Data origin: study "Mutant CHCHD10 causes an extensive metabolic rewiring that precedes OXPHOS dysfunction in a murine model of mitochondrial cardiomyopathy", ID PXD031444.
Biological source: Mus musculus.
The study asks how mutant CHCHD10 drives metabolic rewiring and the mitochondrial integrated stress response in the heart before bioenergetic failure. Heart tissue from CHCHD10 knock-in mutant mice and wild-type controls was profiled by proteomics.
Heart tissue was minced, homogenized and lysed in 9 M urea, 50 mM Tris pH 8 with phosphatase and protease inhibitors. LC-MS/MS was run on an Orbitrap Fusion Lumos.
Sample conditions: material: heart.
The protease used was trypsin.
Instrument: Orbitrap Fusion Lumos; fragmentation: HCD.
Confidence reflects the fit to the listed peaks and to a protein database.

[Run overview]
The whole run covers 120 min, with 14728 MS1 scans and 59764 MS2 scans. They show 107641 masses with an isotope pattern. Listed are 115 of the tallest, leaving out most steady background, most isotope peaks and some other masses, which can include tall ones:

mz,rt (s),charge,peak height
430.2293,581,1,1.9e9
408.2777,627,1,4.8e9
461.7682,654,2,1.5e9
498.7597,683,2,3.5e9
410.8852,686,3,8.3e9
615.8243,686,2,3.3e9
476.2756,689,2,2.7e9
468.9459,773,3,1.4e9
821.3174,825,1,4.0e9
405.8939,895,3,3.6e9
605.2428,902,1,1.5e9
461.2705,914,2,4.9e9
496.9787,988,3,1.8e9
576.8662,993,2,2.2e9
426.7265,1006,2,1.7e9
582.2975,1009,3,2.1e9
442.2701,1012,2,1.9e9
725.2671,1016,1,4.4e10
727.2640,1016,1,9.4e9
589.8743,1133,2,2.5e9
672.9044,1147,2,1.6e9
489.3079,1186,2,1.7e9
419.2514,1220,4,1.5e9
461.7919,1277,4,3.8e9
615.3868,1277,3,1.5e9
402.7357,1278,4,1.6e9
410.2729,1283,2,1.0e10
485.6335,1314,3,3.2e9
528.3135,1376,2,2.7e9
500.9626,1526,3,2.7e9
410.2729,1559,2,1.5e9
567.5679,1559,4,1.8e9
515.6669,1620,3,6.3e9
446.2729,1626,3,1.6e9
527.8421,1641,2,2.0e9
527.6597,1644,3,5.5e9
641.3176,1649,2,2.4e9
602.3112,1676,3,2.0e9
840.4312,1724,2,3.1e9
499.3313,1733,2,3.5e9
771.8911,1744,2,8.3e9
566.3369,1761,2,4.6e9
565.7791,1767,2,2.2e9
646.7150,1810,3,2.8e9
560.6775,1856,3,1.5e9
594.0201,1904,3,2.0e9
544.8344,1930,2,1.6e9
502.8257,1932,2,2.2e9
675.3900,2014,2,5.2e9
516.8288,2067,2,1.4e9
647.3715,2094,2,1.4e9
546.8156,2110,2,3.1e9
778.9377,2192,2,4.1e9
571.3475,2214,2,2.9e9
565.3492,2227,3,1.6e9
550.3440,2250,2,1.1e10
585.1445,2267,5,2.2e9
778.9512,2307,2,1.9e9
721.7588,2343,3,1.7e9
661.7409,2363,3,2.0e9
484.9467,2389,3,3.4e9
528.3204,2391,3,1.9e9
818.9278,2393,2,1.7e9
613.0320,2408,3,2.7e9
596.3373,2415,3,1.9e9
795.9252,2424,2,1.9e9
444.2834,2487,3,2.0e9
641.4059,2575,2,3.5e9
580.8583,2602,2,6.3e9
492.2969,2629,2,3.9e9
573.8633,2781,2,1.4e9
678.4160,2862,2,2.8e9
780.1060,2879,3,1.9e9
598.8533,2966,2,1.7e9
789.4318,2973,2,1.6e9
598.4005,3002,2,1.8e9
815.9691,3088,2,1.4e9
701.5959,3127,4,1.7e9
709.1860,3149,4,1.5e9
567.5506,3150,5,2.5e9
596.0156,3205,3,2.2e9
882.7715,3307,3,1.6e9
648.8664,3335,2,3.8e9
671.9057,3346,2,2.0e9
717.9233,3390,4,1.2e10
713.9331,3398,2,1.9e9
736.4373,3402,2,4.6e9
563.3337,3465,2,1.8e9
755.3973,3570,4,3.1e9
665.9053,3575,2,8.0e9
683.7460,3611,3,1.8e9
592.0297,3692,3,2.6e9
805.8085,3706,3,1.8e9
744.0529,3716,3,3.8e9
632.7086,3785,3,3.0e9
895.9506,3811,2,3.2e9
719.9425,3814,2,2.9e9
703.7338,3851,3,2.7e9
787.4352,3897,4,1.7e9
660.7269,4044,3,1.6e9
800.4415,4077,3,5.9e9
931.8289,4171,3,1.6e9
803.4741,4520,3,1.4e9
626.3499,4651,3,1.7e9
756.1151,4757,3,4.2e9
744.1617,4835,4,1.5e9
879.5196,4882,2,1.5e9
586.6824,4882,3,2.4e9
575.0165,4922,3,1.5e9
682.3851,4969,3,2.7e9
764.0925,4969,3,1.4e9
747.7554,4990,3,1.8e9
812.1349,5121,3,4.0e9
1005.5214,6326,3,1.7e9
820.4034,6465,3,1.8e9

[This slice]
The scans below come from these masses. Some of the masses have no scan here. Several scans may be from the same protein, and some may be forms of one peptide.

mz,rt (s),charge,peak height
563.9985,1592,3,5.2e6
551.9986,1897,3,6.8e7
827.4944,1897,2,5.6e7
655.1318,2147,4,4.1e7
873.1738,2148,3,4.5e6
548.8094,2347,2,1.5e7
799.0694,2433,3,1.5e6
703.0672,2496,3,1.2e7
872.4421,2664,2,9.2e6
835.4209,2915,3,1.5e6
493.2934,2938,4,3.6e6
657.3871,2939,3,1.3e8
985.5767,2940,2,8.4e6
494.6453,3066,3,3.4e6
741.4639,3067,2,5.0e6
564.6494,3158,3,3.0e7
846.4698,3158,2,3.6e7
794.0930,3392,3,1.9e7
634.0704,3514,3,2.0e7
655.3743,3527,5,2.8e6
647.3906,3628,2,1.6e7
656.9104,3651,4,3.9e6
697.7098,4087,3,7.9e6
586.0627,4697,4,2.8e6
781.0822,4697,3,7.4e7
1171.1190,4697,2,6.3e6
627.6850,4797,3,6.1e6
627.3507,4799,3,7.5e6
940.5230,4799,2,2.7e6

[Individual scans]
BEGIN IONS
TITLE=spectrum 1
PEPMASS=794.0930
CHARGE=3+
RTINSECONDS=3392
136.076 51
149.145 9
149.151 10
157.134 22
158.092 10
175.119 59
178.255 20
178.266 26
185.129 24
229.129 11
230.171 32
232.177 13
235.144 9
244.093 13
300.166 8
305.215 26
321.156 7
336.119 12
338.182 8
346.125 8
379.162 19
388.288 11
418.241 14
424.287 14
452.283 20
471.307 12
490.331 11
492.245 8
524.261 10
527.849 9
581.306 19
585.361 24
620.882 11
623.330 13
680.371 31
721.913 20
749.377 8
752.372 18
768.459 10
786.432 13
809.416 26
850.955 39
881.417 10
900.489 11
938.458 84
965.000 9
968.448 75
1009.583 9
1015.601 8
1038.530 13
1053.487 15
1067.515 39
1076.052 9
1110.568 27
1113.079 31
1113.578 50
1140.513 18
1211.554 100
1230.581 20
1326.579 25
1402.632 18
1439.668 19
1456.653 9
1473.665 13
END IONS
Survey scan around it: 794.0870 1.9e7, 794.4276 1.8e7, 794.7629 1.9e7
Peptide call: [+304.2071]-FGK[+304.2071]LDASDEEVYTAAR (prob. 0.99)
Source protein: Mitochondrial potassium channel ATP-binding subunit (Abcb8, Q9CXJ4)
Peak annotations: 1211.554 = y11, 938.458 = y8, 175.119 = y1, 136.076 = imm. Y, 850.955 = b10^2, 680.371 = y6, 305.215 = whole tag, 809.416 = y7, 1326.579 = y12, 585.361 = b5^2, 452.283 = b1, 721.913 = b8^2, 1439.668 = y13, 581.306 = y5, 1140.513 = y10, 1053.487 = y9, 418.241 = y4, 424.287 = a1, 786.432 = b9^2, 471.307 = b3^2, 490.331 = GK[+304.2071] internal, 620.882 = b6^2, 229.129 = y2-NH3, 900.489 = b11^2, 158.092 = y1-NH3, 965.000 = y15^2, 527.849 = b4^2, 300.166 = y3-NH3

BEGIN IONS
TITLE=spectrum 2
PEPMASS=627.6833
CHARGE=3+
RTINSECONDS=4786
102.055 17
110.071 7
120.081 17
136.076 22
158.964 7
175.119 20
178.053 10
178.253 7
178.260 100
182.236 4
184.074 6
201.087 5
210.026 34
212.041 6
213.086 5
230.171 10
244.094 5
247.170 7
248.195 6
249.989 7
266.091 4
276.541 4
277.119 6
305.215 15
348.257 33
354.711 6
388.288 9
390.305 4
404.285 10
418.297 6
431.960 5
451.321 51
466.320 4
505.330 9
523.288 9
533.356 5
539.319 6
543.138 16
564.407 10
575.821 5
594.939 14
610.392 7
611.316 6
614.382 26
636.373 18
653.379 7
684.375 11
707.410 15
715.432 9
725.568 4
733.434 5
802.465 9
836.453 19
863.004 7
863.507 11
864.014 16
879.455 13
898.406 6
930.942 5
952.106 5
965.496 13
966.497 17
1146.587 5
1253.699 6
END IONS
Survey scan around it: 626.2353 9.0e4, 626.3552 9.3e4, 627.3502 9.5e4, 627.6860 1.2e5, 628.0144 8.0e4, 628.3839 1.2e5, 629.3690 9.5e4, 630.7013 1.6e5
Peptide call: [+304.2071]-MSLAEELSTYK[+304.2071] isolated at M+1 (prob. 0.99)
Source protein: Syncoilin (Sync, Q9EPM5)
Peak annotations: 451.321 = y1, 614.382 = y2, 136.076 = imm. Y, 836.453 = b5, 636.373 = b3, 102.055 = imm. E, 966.497 = b6 iso1, 707.410 = b4, 305.215 = whole tag, 965.496 = b6, 802.465 = y4, 523.288 = b2, 715.432 = y3

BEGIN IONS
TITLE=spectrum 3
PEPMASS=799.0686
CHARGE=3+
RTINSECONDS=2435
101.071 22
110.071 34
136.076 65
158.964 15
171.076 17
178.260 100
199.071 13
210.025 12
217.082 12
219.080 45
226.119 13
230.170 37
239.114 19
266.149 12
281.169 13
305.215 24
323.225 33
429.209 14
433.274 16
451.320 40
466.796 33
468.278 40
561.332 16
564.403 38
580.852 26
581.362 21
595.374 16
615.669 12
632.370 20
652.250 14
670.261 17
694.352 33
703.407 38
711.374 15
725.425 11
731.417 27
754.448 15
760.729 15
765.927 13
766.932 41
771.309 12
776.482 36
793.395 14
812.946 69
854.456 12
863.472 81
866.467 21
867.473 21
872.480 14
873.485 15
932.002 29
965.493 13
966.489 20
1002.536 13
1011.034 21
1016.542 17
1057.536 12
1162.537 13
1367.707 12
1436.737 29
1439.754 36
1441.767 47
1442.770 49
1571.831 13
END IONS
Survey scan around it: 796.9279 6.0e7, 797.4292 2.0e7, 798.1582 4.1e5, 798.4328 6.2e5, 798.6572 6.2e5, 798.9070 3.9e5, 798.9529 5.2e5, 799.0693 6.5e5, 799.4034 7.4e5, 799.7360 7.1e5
Peptide call: DMQGTHTYTAELDRPDIK[+304.2071] (prob. 0.99)
Source protein: Nebulette (Nebl, B7ZCI2)
Peak annotations: 863.472 = y12^2, 812.946 = y11^2, 136.076 = imm. Y, 219.080 = a2, 451.320 = y1, 564.403 = y2, 776.482 = y4, 110.071 = imm. H, 466.796 = y5^2, 932.002 = y13^2, 731.417 = y10^2, 580.852 = y7^2, 305.215 = whole tag, 101.071 = imm. Q, 1011.034 = y15^2, 670.261 = b6, 760.729 = y17^3, 652.250 = b6-H2O, 793.395 = parent-NH3^3, 771.309 = b7

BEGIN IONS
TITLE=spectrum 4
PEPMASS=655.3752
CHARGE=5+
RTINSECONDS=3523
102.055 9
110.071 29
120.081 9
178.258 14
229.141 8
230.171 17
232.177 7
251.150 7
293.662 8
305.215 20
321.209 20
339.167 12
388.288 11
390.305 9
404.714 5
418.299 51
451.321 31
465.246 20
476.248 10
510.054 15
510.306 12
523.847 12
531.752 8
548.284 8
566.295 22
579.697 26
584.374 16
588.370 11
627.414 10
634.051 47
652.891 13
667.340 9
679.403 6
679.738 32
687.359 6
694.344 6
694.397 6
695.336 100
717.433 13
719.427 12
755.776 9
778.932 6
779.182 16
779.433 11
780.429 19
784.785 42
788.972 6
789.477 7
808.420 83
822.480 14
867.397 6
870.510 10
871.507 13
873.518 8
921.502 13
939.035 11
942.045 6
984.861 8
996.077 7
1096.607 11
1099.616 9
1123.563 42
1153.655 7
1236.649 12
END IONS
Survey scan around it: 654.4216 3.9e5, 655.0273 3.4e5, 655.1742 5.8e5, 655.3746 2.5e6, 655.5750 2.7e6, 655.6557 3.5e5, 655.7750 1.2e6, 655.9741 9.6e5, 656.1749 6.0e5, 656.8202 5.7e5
Peptide call: [+304.2071]-C[+57.0215]TELISDIHYK[+304.2071]EEYK[+304.2071]K[+304.2071] (prob. 0.99)
Source protein: Nebulette (Nebl, B7ZCI2)
Peak annotations: 695.336 = b3, 808.420 = b4, 634.051 = y7^3, 784.785 = y11^3, 1123.563 = b7, 679.738 = y8^3, 451.321 = y1, 110.071 = imm. H, 579.697 = y6^3, 566.295 = b2, 305.215 = whole tag, 465.246 = b1, 780.429 = a4, 822.480 = y12^3, 921.502 = b5, 652.891 = y5^2, 717.433 = y9^3, 523.847 = y3^2, 1236.649 = b8, 588.370 = y4^2, 667.340 = a3, 102.055 = imm. E, 755.776 = y10^3, 548.284 = b2-H2O, 251.150 = IH internal, 687.359 = b9^2

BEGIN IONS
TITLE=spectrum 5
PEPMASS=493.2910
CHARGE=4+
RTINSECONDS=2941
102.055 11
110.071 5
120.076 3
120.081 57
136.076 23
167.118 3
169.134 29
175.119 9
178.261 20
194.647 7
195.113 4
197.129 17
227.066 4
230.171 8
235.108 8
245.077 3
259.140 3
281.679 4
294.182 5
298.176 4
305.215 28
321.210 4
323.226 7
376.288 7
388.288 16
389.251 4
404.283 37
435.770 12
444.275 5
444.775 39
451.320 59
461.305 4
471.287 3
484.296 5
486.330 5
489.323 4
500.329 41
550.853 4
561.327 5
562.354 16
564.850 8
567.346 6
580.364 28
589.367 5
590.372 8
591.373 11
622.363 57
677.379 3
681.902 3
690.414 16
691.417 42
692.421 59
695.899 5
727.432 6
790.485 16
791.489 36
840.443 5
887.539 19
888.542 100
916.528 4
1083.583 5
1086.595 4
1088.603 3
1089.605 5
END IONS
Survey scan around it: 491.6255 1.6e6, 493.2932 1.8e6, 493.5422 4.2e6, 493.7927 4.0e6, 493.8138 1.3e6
Peptide call: [+304.2071]-VYK[+304.2071]EDFEK[+304.2071] (prob. 0.99)
Source protein: Nebulette (Nebl, B7ZCI2)
Peak annotations: 451.320 = y1, 622.363 = b5^2, 120.081 = imm. F, 500.329 = b3^2, 404.283 = b1, 580.364 = y2, 305.215 = whole tag, 136.076 = imm. Y, 562.354 = y2-H2O, 102.055 = imm. E, 564.850 = b4^2, 376.288 = a1, 727.432 = y3, 567.346 = b2, 695.899 = b6^2, 840.443 = YK[+304.2071]ED internal, 281.679 = y2-H2O^2, 677.379 = K[+304.2071]ED internal

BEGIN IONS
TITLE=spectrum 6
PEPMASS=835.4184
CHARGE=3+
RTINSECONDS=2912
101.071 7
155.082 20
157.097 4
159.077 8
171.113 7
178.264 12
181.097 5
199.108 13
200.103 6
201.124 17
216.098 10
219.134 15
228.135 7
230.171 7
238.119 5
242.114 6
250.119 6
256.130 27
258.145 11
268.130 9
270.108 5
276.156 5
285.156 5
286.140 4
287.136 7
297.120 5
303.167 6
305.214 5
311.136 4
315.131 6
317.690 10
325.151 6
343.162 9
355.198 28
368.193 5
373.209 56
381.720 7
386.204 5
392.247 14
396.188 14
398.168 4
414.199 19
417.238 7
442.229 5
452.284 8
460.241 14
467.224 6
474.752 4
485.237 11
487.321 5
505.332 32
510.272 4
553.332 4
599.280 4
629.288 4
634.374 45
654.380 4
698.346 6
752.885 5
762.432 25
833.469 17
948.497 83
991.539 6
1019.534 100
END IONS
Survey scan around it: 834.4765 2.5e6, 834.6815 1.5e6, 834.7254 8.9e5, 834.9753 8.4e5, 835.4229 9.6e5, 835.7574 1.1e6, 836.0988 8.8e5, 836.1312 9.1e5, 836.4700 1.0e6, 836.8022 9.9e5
Peptide call: [+304.2071]-SLEQADAPTSQAGGVEAQSPGTV (prob. 0.99)
Source protein: Syncoilin (Sync, Q9EPM5)
Peak annotations: 1019.534 = b7, 948.497 = b6, 373.209 = y4, 634.374 = b3, 505.332 = b2, 355.198 = y4-H2O, 256.130 = PGT internal, 762.432 = b4, 155.082 = PG internal, 414.199 = PTSQ internal, 201.124 = y2-H2O, 833.469 = b5, 219.134 = y2, 392.247 = b1, 460.241 = y5, 199.108 = PT internal, 258.145 = y3-H2O, 485.237 = PTSQA internal, 216.098 = SQ internal, 268.130 = PTS-H2O internal, 343.162 = GGVE internal, 159.077 = GT internal, 287.136 = SQA internal, 171.113 = PT-CO internal, 101.071 = imm. Q, 991.539 = a7, 315.131 = QAD internal, 200.103 = QA internal, 242.114 = SPG internal, 276.156 = y3, 305.214 = whole tag, 181.097 = PT-H2O internal, 238.119 = PGT-H2O internal, 442.229 = y5-H2O, 487.321 = b2-H2O, 285.156 = AGGV internal, 286.140 = PTS internal, 157.097 = GV internal

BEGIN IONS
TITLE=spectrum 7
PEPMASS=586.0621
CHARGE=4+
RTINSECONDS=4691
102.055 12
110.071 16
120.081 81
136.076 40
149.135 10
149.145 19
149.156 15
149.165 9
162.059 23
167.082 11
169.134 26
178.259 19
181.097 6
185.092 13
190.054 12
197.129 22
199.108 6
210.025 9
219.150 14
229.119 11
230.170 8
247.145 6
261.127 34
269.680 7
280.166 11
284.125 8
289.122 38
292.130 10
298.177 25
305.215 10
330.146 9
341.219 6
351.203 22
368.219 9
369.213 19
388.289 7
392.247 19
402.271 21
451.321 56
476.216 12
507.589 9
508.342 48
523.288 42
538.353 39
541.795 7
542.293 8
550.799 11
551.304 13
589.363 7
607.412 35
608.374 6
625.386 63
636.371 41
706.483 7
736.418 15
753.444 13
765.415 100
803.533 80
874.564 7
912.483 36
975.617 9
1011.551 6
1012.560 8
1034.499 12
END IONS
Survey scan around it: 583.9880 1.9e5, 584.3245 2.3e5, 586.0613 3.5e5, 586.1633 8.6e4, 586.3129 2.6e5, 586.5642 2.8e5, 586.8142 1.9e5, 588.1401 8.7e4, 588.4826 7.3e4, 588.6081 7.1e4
Peptide call: [+304.2071]-SMLEFVETPSYQSSK[+304.2071] (prob. 0.99)
Source protein: Nebulette (Nebl, B7ZCI2)
Peak annotations: 765.415 = b4, 120.081 = imm. F, 625.386 = y3, 451.321 = y1, 523.288 = b2, 636.371 = b3, 136.076 = imm. Y, 538.353 = y2, 912.483 = b5, 392.247 = b1, 736.418 = y4-NH3, 219.150 = FV-CO internal, 753.444 = y4, 185.092 = PS internal, 551.304 = y7^2 iso1, 476.216 = PSYQ internal, 102.055 = imm. E, 229.119 = VE internal, 550.799 = y7^2, 167.082 = PS-H2O internal, 305.215 = whole tag, 292.130 = YQ internal, 368.219 = y4-H2O^2, 542.293 = y7-H2O^2 iso1, 269.680 = y2^2, 541.795 = y7-H2O^2, 247.145 = FV internal, 608.374 = a3, 199.108 = TP internal, 181.097 = TP-H2O internal, 1011.551 = b6

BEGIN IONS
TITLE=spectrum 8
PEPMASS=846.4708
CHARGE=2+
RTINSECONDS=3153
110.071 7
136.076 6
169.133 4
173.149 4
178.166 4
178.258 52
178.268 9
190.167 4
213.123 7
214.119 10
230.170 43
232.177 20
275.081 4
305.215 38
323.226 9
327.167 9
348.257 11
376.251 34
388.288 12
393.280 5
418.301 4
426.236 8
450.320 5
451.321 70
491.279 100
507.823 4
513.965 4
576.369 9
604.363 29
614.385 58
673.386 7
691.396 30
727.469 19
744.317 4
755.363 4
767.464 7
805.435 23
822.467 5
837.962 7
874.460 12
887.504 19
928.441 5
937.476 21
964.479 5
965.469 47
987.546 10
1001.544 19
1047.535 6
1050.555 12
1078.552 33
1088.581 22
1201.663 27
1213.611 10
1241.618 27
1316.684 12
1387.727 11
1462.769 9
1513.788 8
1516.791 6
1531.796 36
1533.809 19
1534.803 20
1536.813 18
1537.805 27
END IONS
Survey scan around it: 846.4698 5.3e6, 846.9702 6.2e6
Peptide call: [+304.2071]-ADLSNC[+57.0215]LYK[+304.2071] (prob. 0.99)
Source protein: Nebulette (Nebl, B7ZCI2)
Peak annotations: 491.279 = b2, 451.321 = y1, 614.385 = y2, 965.469 = b6, 305.215 = whole tag, 376.251 = b1, 1078.552 = b7, 691.396 = b4, 604.363 = b3, 1201.663 = y7, 1241.618 = b8, 805.435 = b5, 1088.581 = y6, 937.476 = a6, 727.469 = y3, 887.504 = y4, 1001.544 = y5, 1316.684 = y8, 1050.555 = a7, 348.257 = a1, 576.369 = a3, 673.386 = b4-H2O, 837.962 = parent-NH3^2, 136.076 = imm. Y, 275.081 = NC[+57.0215] internal

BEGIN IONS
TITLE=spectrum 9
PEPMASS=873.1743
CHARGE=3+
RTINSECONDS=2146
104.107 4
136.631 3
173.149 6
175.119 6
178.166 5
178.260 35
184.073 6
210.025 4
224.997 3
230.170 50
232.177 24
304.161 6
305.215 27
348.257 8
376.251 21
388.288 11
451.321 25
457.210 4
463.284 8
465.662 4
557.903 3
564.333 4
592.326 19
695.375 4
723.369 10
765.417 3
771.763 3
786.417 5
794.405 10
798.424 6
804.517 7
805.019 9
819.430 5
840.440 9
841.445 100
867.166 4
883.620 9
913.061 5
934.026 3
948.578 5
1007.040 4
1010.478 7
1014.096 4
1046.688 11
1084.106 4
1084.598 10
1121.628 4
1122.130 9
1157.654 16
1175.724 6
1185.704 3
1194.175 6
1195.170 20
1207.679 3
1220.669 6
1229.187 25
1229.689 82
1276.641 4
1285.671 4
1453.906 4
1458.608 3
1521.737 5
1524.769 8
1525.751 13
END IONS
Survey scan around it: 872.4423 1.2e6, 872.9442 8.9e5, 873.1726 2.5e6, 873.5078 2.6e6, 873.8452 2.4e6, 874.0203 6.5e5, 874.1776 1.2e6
Peptide call: [+304.2071]-ASEMASEK[+304.2071]EYK[+304.2071]K[+304.2071] (prob. 0.99)
Source protein: Nebulette (Nebl, B7ZCI2)
Peak annotations: 305.215 = whole tag, 451.321 = y1, 376.251 = b1, 592.326 = b3, 1046.688 = y3, 1084.598 = b11^2 iso1, 794.405 = b5, 723.369 = b4, 1122.130 = y11^2 iso1, 805.019 = y5^2 iso1, 883.620 = y2, 348.257 = a1, 463.284 = b2, 1010.478 = b7, 804.517 = y5^2, 1175.724 = y4, 786.417 = b9^2, 564.333 = a3, 695.375 = a4, 867.166 = parent-H2O^3, 1121.628 = y11^2, 1084.106 = b11^2

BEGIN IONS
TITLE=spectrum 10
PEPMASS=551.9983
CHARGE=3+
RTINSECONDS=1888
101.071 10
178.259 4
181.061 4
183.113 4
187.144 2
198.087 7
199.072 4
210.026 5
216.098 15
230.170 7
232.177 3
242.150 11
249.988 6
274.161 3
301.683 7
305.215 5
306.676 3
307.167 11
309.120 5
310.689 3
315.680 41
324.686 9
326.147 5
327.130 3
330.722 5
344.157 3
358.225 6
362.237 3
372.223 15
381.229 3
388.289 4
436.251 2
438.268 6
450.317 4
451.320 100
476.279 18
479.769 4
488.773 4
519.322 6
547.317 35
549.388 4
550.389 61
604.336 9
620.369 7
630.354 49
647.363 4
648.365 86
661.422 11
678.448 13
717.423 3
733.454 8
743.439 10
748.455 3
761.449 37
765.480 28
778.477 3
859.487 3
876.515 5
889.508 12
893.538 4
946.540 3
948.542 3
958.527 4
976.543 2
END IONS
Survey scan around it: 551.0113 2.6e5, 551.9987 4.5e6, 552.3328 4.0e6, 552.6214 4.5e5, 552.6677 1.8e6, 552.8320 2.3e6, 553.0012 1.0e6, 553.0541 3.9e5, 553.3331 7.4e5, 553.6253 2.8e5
Peptide call: [+304.2071]-GNATLQSQVK[+304.2071] (prob. 0.99)
Source protein: Nebulette (Nebl, B7ZCI2)
Peak annotations: 451.320 = y1, 648.365 = b4, 550.389 = y2, 630.354 = b4-H2O, 761.449 = b5, 547.317 = b3, 765.480 = y4, 476.279 = b2, 216.098 = QS internal, 678.448 = y3, 889.508 = b6, 661.422 = y3-NH3, 242.150 = LQ internal, 743.439 = b5-H2O, 101.071 = imm. Q, 733.454 = a5, 198.087 = QS-H2O internal, 620.369 = a4, 438.268 = y5-H2O^2, 519.322 = a3, 876.515 = y5-NH3, 305.215 = whole tag, 326.147 = QSQ-H2O internal, 893.538 = y5, 958.527 = b7-H2O, 362.237 = b1, 948.542 = a7, 344.157 = QSQ internal, 748.455 = y4-NH3, 976.543 = b7

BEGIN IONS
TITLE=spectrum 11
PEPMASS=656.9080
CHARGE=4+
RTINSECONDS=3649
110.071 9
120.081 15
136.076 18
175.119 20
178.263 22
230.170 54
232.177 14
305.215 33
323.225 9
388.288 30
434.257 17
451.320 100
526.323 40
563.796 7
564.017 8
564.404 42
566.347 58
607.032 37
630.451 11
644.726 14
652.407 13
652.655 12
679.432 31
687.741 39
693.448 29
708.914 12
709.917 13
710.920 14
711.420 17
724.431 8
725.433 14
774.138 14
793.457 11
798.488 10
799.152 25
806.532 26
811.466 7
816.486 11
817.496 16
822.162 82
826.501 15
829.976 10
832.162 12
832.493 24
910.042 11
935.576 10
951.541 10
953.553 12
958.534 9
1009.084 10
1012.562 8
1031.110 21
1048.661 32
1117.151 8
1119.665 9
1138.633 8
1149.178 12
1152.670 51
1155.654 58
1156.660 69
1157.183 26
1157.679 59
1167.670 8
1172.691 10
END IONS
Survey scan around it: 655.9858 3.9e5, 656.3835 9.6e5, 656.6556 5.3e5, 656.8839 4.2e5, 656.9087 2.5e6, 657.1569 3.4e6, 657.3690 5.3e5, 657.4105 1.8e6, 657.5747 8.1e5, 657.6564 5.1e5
Peptide call: [+304.2071]-EYK[+304.2071]K[+304.2071]DLELEIK[+304.2071] (prob. 0.99)
Source protein: Nebulette (Nebl, B7ZCI2)
Peak annotations: 451.320 = y1, 564.404 = y2, 526.323 = b5^3, 687.741 = b9^3, 607.032 = b7^3, 305.215 = whole tag, 1048.661 = y6, 693.448 = y3, 806.532 = y4, 1031.110 = b9^2, 136.076 = imm. Y, 434.257 = b1, 644.726 = b8^3, 725.433 = b10^3, 652.407 = parent-H2O^4, 652.655 = parent-NH3^4, 910.042 = b7^2, 935.576 = y5, 564.017 = b6^3

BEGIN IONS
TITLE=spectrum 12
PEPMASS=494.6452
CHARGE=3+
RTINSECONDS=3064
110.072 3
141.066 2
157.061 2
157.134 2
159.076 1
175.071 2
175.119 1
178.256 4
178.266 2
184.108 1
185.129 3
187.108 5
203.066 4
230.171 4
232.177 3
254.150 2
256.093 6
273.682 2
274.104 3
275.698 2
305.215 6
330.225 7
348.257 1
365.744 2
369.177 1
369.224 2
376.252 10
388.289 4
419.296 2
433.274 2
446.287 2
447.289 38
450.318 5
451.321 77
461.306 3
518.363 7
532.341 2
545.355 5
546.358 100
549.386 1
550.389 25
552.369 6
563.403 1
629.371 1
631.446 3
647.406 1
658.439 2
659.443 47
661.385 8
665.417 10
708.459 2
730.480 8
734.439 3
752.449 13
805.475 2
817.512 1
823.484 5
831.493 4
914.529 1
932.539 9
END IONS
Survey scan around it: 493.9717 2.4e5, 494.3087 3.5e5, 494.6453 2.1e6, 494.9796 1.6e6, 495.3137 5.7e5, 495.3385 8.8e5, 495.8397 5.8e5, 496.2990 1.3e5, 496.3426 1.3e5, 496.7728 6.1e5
Peptide call: [+304.2071]-AAVLASDVK[+304.2071] (prob. 0.99)
Source protein: Nebulette (Nebl, B7ZCI2)
Peak annotations: 546.358 = b3, 451.321 = y1, 659.443 = b4, 447.289 = b2, 550.389 = y2, 752.449 = y4, 376.252 = b1, 665.417 = y3, 932.539 = b7, 730.480 = b5, 518.363 = a3, 305.215 = whole tag, 256.093 = ASD-H2O internal, 823.484 = y5, 203.066 = SD internal, 274.104 = ASD internal, 185.129 = LA internal, 734.439 = y4-H2O, 631.446 = a4, 805.475 = y5-H2O, 419.296 = a2, 175.071 = SD-CO internal, 141.066 = AS-H2O internal, 157.134 = LA-CO internal, 275.698 = y2^2, 159.076 = AS internal, 914.529 = b7-H2O, 817.512 = b6, 647.406 = y3-H2O, 348.257 = a1

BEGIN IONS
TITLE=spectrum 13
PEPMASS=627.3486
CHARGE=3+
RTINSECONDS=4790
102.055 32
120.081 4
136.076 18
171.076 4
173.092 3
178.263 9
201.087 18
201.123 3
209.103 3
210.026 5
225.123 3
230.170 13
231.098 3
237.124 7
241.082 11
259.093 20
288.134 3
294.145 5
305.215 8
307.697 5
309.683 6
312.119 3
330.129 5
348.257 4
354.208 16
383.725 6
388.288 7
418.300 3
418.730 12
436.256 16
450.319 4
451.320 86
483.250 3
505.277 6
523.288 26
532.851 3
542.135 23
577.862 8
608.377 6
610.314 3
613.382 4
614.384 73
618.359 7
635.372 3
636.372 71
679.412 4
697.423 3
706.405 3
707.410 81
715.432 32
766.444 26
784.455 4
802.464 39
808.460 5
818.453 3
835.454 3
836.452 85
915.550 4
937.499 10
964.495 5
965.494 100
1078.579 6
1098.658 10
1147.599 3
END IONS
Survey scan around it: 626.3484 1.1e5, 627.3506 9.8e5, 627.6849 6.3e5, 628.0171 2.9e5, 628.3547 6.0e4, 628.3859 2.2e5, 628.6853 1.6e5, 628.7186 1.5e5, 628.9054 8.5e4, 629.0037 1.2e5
Peptide call: [+304.2071]-MSLAEELSTYK[+304.2071] (prob. 0.99)
Source protein: Syncoilin (Sync, Q9EPM5)
Peak annotations: 965.494 = b6, 451.320 = y1, 836.452 = b5, 707.410 = b4, 614.384 = y2, 636.372 = b3, 802.464 = y4, 102.055 = imm. E, 715.432 = y3, 523.288 = b2, 259.093 = EE internal, 201.087 = AE internal, 136.076 = imm. Y, 436.256 = b1, 241.082 = EE-H2O internal, 937.499 = a6, 305.215 = whole tag, 618.359 = b3-H2O, 608.377 = a3, 505.277 = b2-H2O, 1078.579 = b7, 330.129 = AEE internal, 307.697 = y2^2, 808.460 = a5, 679.412 = a4, 915.550 = y5, 784.455 = y4-H2O, 1147.599 = b8-H2O, 312.119 = AEE-H2O internal, 201.123 = SL internal, 173.092 = AE-CO internal, 697.423 = y3-H2O, 231.098 = EE-CO internal

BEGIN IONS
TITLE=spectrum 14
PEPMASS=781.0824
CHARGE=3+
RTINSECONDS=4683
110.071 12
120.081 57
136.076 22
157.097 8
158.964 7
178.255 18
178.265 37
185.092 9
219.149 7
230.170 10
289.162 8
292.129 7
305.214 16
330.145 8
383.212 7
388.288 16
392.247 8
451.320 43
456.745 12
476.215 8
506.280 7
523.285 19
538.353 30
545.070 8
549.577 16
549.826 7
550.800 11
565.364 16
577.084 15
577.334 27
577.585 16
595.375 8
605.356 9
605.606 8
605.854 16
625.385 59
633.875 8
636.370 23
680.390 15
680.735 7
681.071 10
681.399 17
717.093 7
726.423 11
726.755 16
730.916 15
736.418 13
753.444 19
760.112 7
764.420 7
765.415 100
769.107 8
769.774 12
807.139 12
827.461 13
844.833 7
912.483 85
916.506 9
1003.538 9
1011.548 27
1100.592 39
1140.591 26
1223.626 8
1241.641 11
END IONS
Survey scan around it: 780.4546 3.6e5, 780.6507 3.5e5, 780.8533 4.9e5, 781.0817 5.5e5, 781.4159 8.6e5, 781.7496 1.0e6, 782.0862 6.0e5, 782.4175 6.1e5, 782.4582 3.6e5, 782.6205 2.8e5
Same neutral mass as scan 7, in a different charge state and at about the same time. Recurring here: scan 7's b4, b5, b6, y1, y2, y3, y4 and y7^2.
Peptide call: [+304.2071]-SMLEFVETPSYQSSK[+304.2071] (prob. 0.99)
Source protein: Nebulette (Nebl, B7ZCI2)
Peak annotations: 765.415 = b4, 912.483 = b5, 625.385 = y3, 120.081 = imm. F, 451.320 = y1, 1100.592 = y7, 538.353 = y2, 1011.548 = b6, 1140.591 = b7, 636.370 = b3, 136.076 = imm. Y, 523.285 = b2, 753.444 = y4, 305.214 = whole tag, 736.418 = y4-NH3, 550.800 = y7^2, 1241.641 = b8, 916.506 = y5, 185.092 = PS internal, 1003.538 = y6, 392.247 = b1, 476.215 = PSYQ internal, 1223.626 = b8-H2O, 157.097 = PS-CO internal, 292.129 = YQ internal

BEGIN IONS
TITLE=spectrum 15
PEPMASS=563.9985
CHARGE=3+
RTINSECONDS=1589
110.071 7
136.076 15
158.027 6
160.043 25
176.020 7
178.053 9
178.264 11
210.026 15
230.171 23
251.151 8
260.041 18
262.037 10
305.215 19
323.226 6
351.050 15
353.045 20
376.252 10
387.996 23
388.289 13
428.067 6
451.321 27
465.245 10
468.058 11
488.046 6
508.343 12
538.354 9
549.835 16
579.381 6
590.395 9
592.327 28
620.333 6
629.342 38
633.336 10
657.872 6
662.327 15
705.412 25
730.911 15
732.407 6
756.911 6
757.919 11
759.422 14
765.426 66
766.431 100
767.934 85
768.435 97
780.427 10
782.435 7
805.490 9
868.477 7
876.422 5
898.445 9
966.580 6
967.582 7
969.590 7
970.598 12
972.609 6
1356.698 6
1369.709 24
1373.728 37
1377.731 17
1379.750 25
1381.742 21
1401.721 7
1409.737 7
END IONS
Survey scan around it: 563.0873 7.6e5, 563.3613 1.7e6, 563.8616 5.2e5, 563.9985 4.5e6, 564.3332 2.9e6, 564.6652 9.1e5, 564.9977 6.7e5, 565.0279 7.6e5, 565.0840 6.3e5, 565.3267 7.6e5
Peptide call: [+304.2071]-ASEIYSQRK[+304.2071] (prob. 0.90)
Source protein: Nebulette (Nebl, B7ZCI2)
Peak annotations: 592.327 = b3, 451.321 = y1, 705.412 = b4, 305.215 = whole tag, 549.835 = y6^2, 136.076 = imm. Y, 376.252 = b1, 805.490 = y4-NH3, 590.395 = y2-NH3, 868.477 = b5, 620.333 = b8^2, 657.872 = y8^2

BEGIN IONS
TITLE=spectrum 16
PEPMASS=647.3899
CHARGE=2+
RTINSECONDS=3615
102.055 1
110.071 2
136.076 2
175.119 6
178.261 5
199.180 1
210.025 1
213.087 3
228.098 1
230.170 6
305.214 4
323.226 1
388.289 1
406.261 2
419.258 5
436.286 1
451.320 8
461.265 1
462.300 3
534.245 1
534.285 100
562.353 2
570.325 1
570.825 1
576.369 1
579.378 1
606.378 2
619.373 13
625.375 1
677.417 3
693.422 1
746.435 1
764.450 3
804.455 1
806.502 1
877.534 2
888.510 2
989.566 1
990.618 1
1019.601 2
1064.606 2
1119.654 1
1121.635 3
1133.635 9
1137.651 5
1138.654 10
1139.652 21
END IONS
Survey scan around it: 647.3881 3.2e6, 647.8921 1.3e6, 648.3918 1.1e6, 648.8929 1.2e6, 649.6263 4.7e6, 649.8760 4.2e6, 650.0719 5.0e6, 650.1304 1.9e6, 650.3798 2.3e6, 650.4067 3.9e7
Peptide call: [+304.2071]-TTVASLLER (prob. 0.90)
Source protein: Mitochondrial potassium channel ATP-binding subunit (Abcb8, Q9CXJ4)
Peak annotations: 175.119 = y1, 305.214 = whole tag, 764.450 = b5, 677.417 = b4, 606.378 = b3, 406.261 = b1, 877.534 = b6, 888.510 = y8, 746.435 = b5-H2O, 1119.654 = b8, 990.618 = b7, 102.055 = imm. E

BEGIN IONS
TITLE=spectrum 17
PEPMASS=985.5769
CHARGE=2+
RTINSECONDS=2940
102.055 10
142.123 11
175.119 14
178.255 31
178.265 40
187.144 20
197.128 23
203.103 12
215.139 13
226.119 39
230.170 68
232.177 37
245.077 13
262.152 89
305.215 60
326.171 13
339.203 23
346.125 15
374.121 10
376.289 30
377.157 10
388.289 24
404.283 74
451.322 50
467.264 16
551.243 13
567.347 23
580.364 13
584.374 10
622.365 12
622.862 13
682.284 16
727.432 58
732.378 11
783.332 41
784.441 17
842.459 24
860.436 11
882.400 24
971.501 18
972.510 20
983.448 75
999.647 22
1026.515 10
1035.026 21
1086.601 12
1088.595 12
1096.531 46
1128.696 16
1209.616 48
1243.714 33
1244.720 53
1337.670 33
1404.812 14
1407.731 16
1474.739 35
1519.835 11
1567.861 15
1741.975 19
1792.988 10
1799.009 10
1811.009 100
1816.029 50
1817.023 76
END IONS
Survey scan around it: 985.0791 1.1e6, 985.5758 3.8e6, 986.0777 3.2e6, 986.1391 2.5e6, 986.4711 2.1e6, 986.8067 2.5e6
The same neutral mass as scan 5, in a different charge state and at about the same time. Recurring here: that scan's b1, b2, b5^2, y1, y2 and y3.
Peptide call: [+304.2071]-VYK[+304.2071]EDFEK[+304.2071] (prob. 0.99)
Source protein: Nebulette (Nebl, B7ZCI2)
Peak annotations: 404.283 = b1, 305.215 = whole tag, 727.432 = y3, 451.322 = y1, 1243.714 = b5, 376.289 = a1, 842.459 = y4, 567.347 = b2, 999.647 = b3, 972.510 = y5 iso1, 971.501 = y5, 1128.696 = b4, 622.862 = b5^2 iso1, 580.364 = y2, 622.365 = b5^2, 1519.835 = b7, 102.055 = imm. E

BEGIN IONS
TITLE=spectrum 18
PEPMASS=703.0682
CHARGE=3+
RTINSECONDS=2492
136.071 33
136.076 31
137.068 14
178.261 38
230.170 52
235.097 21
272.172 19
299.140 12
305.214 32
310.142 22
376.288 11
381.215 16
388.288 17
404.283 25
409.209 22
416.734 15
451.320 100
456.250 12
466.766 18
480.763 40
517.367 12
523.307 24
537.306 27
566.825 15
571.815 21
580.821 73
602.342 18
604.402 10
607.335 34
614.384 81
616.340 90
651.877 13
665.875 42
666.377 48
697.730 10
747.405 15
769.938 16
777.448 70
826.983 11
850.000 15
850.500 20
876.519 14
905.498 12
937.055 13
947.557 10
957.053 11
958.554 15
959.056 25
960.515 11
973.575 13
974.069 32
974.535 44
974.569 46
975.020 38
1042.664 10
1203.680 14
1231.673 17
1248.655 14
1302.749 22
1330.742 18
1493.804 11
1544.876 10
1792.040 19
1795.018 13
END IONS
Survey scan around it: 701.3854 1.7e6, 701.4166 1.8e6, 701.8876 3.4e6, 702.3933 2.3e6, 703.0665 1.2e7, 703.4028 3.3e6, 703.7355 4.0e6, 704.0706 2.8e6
Peptide call: [+304.2071]-RNQEQLSAVYYK[+304.2071] (prob. 0.99)
Source protein: a variant or close relative of Nebulette (Nebl, B7ZCI2)
Peak annotations: 451.320 = y1, 616.340 = b8^2, 614.384 = y2, 580.821 = b7^2, 777.448 = y3, 666.377 = b9^2 iso1, 665.875 = b9^2, 480.763 = b5^2, 607.335 = b8-H2O^2, 305.214 = whole tag, 136.076 = imm. Y, 537.306 = b6^2, 1302.749 = a9, 571.815 = b7-H2O^2, 1330.742 = b9, 1231.673 = b8, 747.405 = b10^2, 416.734 = b4^2, 876.519 = y4, 1203.680 = a8, 1493.804 = b10, 960.515 = b5, 947.557 = y5

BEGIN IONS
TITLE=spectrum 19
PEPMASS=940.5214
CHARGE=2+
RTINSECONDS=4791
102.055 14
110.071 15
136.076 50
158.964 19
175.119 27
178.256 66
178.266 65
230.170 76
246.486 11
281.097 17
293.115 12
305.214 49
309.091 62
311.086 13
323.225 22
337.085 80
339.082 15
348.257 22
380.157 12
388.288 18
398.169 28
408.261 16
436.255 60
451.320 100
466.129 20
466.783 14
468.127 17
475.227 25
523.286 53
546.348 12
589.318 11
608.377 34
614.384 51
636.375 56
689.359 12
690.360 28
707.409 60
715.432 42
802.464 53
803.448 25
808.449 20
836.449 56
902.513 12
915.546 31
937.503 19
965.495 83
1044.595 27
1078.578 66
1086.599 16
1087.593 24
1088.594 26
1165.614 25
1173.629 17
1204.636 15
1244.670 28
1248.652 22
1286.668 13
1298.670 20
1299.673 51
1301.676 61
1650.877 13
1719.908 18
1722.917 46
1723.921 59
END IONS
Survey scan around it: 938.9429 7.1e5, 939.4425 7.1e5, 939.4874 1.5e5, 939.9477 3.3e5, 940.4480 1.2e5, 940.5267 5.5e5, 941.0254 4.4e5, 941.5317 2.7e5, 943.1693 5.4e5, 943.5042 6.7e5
The same neutral mass as scan 13, in a different charge state and at about the same time. Recurring here: that scan's b5, b6, b7, y1, y2, y3, y4 and y5.
Peptide call: [+304.2071]-MSLAEELSTYK[+304.2071] (prob. 0.99)
Source protein: Syncoilin (Sync, Q9EPM5)
Peak annotations: 451.320 = y1, 965.495 = b6, 1078.578 = b7, 436.255 = b1, 707.409 = b4, 836.449 = b5, 636.375 = b3, 523.286 = b2, 802.464 = y4, 614.384 = y2, 136.076 = imm. Y, 305.214 = whole tag, 715.432 = y3, 608.377 = a3, 915.546 = y5, 1244.670 = y8, 1044.595 = y6, 1165.614 = b8, 1248.652 = b9-H2O, 937.503 = a6, 1173.629 = y7, 408.261 = a1, 102.055 = imm. E

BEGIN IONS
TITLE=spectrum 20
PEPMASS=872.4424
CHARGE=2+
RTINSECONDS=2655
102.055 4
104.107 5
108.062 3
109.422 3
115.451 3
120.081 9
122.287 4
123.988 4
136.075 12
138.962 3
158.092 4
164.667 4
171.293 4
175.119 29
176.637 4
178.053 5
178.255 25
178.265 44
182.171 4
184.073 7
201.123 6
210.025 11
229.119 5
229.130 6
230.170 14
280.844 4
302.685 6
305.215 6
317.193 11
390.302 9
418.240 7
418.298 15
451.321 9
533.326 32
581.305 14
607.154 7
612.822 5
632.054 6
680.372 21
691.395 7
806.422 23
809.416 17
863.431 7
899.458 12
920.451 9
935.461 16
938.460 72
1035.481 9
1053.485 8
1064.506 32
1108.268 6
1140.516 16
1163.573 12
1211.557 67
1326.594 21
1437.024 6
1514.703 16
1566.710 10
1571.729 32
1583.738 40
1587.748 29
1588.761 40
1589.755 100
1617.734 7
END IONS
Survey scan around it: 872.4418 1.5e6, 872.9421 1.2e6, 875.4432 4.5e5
Compared with scan 1, this peptide measures about 636.39 Da lighter. The peaks in common include that scan's y4, y5, y6, y7, y8, y9, y10 and y11.
Peptide call: [+304.2071]-LDASDEEVYTAAR (prob. 0.99)
Source protein: Mitochondrial potassium channel ATP-binding subunit (Abcb8, Q9CXJ4)
Peak annotations: 938.460 = y8, 1211.557 = y11, 1064.506 = b7, 533.326 = b2, 175.119 = y1, 806.422 = b5, 680.372 = y6, 809.416 = y7, 935.461 = b6, 1140.516 = y10, 418.298 = b1, 581.305 = y5, 1163.573 = b8, 136.075 = imm. Y, 317.193 = y3, 390.302 = a1, 920.451 = y8-H2O, 1035.481 = y9-H2O, 1053.485 = y9, 863.431 = parent-H2O^2, 418.240 = y4, 691.395 = b4, 229.130 = y2-NH3, 305.215 = whole tag, 201.123 = EV-CO internal, 229.119 = EV internal, 158.092 = y1-NH3, 102.055 = imm. E

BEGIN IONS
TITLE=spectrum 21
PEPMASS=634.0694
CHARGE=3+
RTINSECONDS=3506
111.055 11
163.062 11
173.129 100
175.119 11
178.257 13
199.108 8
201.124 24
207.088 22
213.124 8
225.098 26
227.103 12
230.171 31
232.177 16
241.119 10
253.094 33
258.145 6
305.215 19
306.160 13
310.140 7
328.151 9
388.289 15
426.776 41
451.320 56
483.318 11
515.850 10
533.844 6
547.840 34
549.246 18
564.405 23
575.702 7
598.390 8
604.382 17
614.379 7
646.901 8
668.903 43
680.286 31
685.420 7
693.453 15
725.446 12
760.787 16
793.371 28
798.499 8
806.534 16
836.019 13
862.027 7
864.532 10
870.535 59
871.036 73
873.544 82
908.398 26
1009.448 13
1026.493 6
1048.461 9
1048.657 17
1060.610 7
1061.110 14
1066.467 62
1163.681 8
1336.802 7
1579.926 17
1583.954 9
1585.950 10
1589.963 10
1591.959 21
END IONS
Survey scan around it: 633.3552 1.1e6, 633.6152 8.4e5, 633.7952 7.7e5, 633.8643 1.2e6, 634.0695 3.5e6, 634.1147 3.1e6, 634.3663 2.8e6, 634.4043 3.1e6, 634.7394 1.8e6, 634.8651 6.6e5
Compared with scan 11, this peptide measures about 724.42 Da lighter. The peaks in common include scan 11's y1, y2, y3, y4 and y6. Shifted by that mass, divided by the ion's charge: that scan's b7^2 to 547.840 (b4^2 here), b9^2 to 668.903 (b6^2 here).
Peptide call: [+304.2071]-K[+304.2071]DLELEIK[+304.2071] (prob. 0.99)
Source protein: Nebulette (Nebl, B7ZCI2)
Peak annotations: 451.320 = y1, 668.903 = b6^2, 426.776 = b2^2, 547.840 = b4^2, 564.405 = y2, 305.215 = whole tag, 1048.657 = y6, 604.382 = b5^2, 806.534 = y4, 693.453 = y3, 725.446 = b7^2, 483.318 = b3^2, 1163.681 = y7, 1336.802 = b6

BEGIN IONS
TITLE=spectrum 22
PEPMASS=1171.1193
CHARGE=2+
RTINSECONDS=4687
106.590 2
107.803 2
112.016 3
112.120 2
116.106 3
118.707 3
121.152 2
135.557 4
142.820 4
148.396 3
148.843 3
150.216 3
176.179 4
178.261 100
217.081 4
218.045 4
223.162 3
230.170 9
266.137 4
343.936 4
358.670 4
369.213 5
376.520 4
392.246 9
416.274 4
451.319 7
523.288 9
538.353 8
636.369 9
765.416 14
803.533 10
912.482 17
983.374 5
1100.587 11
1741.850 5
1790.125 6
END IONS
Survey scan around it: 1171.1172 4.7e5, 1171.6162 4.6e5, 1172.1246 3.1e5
The same neutral mass as scan 14, in a different charge state and at about the same time. Shared peaks include that scan's b1, b2, b3, b4, b5, y1, y2 and y7.
Peptide call: [+304.2071]-SMLEFVETPSYQSSK[+304.2071] (prob. 0.99)
Source protein: Nebulette (Nebl, B7ZCI2)
Peak annotations: 912.482 = b5, 765.416 = b4, 1100.587 = y7, 523.288 = b2, 392.246 = b1, 636.369 = b3, 538.353 = y2, 451.319 = y1

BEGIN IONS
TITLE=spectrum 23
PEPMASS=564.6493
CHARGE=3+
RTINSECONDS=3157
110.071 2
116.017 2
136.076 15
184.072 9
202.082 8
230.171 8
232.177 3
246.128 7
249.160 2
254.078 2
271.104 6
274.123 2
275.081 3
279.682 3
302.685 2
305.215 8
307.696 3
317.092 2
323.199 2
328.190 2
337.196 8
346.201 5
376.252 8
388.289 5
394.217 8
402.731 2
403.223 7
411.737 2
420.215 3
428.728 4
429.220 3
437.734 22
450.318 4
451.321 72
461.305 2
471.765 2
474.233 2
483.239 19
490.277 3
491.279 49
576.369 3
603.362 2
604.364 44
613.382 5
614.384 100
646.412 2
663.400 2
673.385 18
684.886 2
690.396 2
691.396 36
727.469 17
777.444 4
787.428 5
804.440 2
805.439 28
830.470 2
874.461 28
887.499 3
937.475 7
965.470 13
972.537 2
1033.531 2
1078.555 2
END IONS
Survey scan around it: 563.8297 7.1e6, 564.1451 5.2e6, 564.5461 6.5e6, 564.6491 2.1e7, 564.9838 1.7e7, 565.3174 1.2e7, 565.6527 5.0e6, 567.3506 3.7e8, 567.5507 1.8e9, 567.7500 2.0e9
The same neutral mass as scan 8, in a different charge state and at about the same time. Recurring here: that scan's b4, b5, b6, b7, y1, y2, y3 and y4.
Peptide call: [+304.2071]-ADLSNC[+57.0215]LYK[+304.2071] (prob. 0.99)
Source protein: Nebulette (Nebl, B7ZCI2)
Peak annotations: 614.384 = y2, 451.321 = y1, 491.279 = b2, 604.364 = b3, 691.396 = b4, 805.439 = b5, 673.385 = b4-H2O, 727.469 = y3, 136.076 = imm. Y, 965.470 = b6, 184.072 = SN-H2O internal, 202.082 = SN internal, 376.252 = b1, 305.215 = whole tag, 937.475 = a6, 246.128 = C[+57.0215]L-CO internal, 787.428 = b5-H2O, 777.444 = a5, 576.369 = a3, 275.081 = NC[+57.0215] internal, 307.696 = y2^2, 887.499 = y4, 663.400 = a4, 274.123 = C[+57.0215]L internal, 1078.555 = b7

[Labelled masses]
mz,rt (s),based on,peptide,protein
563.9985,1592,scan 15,[+304.2071]-ASEIYSQRK[+304.2071],Nebl
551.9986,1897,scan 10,[+304.2071]-GNATLQSQVK[+304.2071],Nebl
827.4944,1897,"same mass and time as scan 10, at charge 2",[+304.2071]-GNATLQSQVK[+304.2071],Nebl
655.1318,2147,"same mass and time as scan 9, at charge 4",[+304.2071]-ASEMASEK[+304.2071]EYK[+304.2071]K[+304.2071],Nebl
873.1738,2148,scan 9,[+304.2071]-ASEMASEK[+304.2071]EYK[+304.2071]K[+304.2071],Nebl
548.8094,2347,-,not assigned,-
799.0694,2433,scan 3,DMQGTHTYTAELDRPDIK[+304.2071],Nebl
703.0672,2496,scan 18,[+304.2071]-RNQEQLSAVYYK[+304.2071],a variant or close relative of Nebl
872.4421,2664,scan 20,[+304.2071]-LDASDEEVYTAAR,Abcb8
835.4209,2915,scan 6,[+304.2071]-SLEQADAPTSQAGGVEAQSPGTV,Sync
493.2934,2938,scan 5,[+304.2071]-VYK[+304.2071]EDFEK[+304.2071],Nebl
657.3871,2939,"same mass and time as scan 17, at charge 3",[+304.2071]-VYK[+304.2071]EDFEK[+304.2071],Nebl
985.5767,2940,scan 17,[+304.2071]-VYK[+304.2071]EDFEK[+304.2071],Nebl
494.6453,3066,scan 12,[+304.2071]-AAVLASDVK[+304.2071],Nebl
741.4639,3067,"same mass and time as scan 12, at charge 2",[+304.2071]-AAVLASDVK[+304.2071],Nebl
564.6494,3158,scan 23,[+304.2071]-ADLSNC[+57.0215]LYK[+304.2071],Nebl
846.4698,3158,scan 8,[+304.2071]-ADLSNC[+57.0215]LYK[+304.2071],Nebl
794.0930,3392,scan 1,[+304.2071]-FGK[+304.2071]LDASDEEVYTAAR,Abcb8
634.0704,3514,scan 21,[+304.2071]-K[+304.2071]DLELEIK[+304.2071],Nebl
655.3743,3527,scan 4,[+304.2071]-C[+57.0215]TELISDIHYK[+304.2071]EEYK[+304.2071]K[+304.2071],Nebl
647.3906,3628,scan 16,[+304.2071]-TTVASLLER,Abcb8
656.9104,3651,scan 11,[+304.2071]-EYK[+304.2071]K[+304.2071]DLELEIK[+304.2071],Nebl
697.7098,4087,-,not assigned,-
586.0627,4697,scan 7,[+304.2071]-SMLEFVETPSYQSSK[+304.2071],Nebl
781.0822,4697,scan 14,[+304.2071]-SMLEFVETPSYQSSK[+304.2071],Nebl
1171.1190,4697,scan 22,[+304.2071]-SMLEFVETPSYQSSK[+304.2071],Nebl
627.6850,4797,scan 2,[+304.2071]-MSLAEELSTYK[+304.2071] isolated at M+1,Sync
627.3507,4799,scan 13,[+304.2071]-MSLAEELSTYK[+304.2071],Sync
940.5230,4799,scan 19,[+304.2071]-MSLAEELSTYK[+304.2071],Sync

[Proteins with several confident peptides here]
- Scans 1, 16 and 20: 3 peptides of Mitochondrial potassium channel ATP-binding subunit (Abcb8, Q9CXJ4). These scans cover residues 496-504 and 553-568 of its 717 residues.
- Scans 2, 6, 13 and 19: 2 peptides of Syncoilin (Sync, Q9EPM5). These scans cover residues 432-442 and 448-470 of its 470 residues.
- Scans 3, 4, 5, 7, 8, 9, 10, 11, 12, 14, 15, 17, 18, 21, 22 and 23: 12 peptides of Nebulette (Nebl, B7ZCI2) or of its close relatives.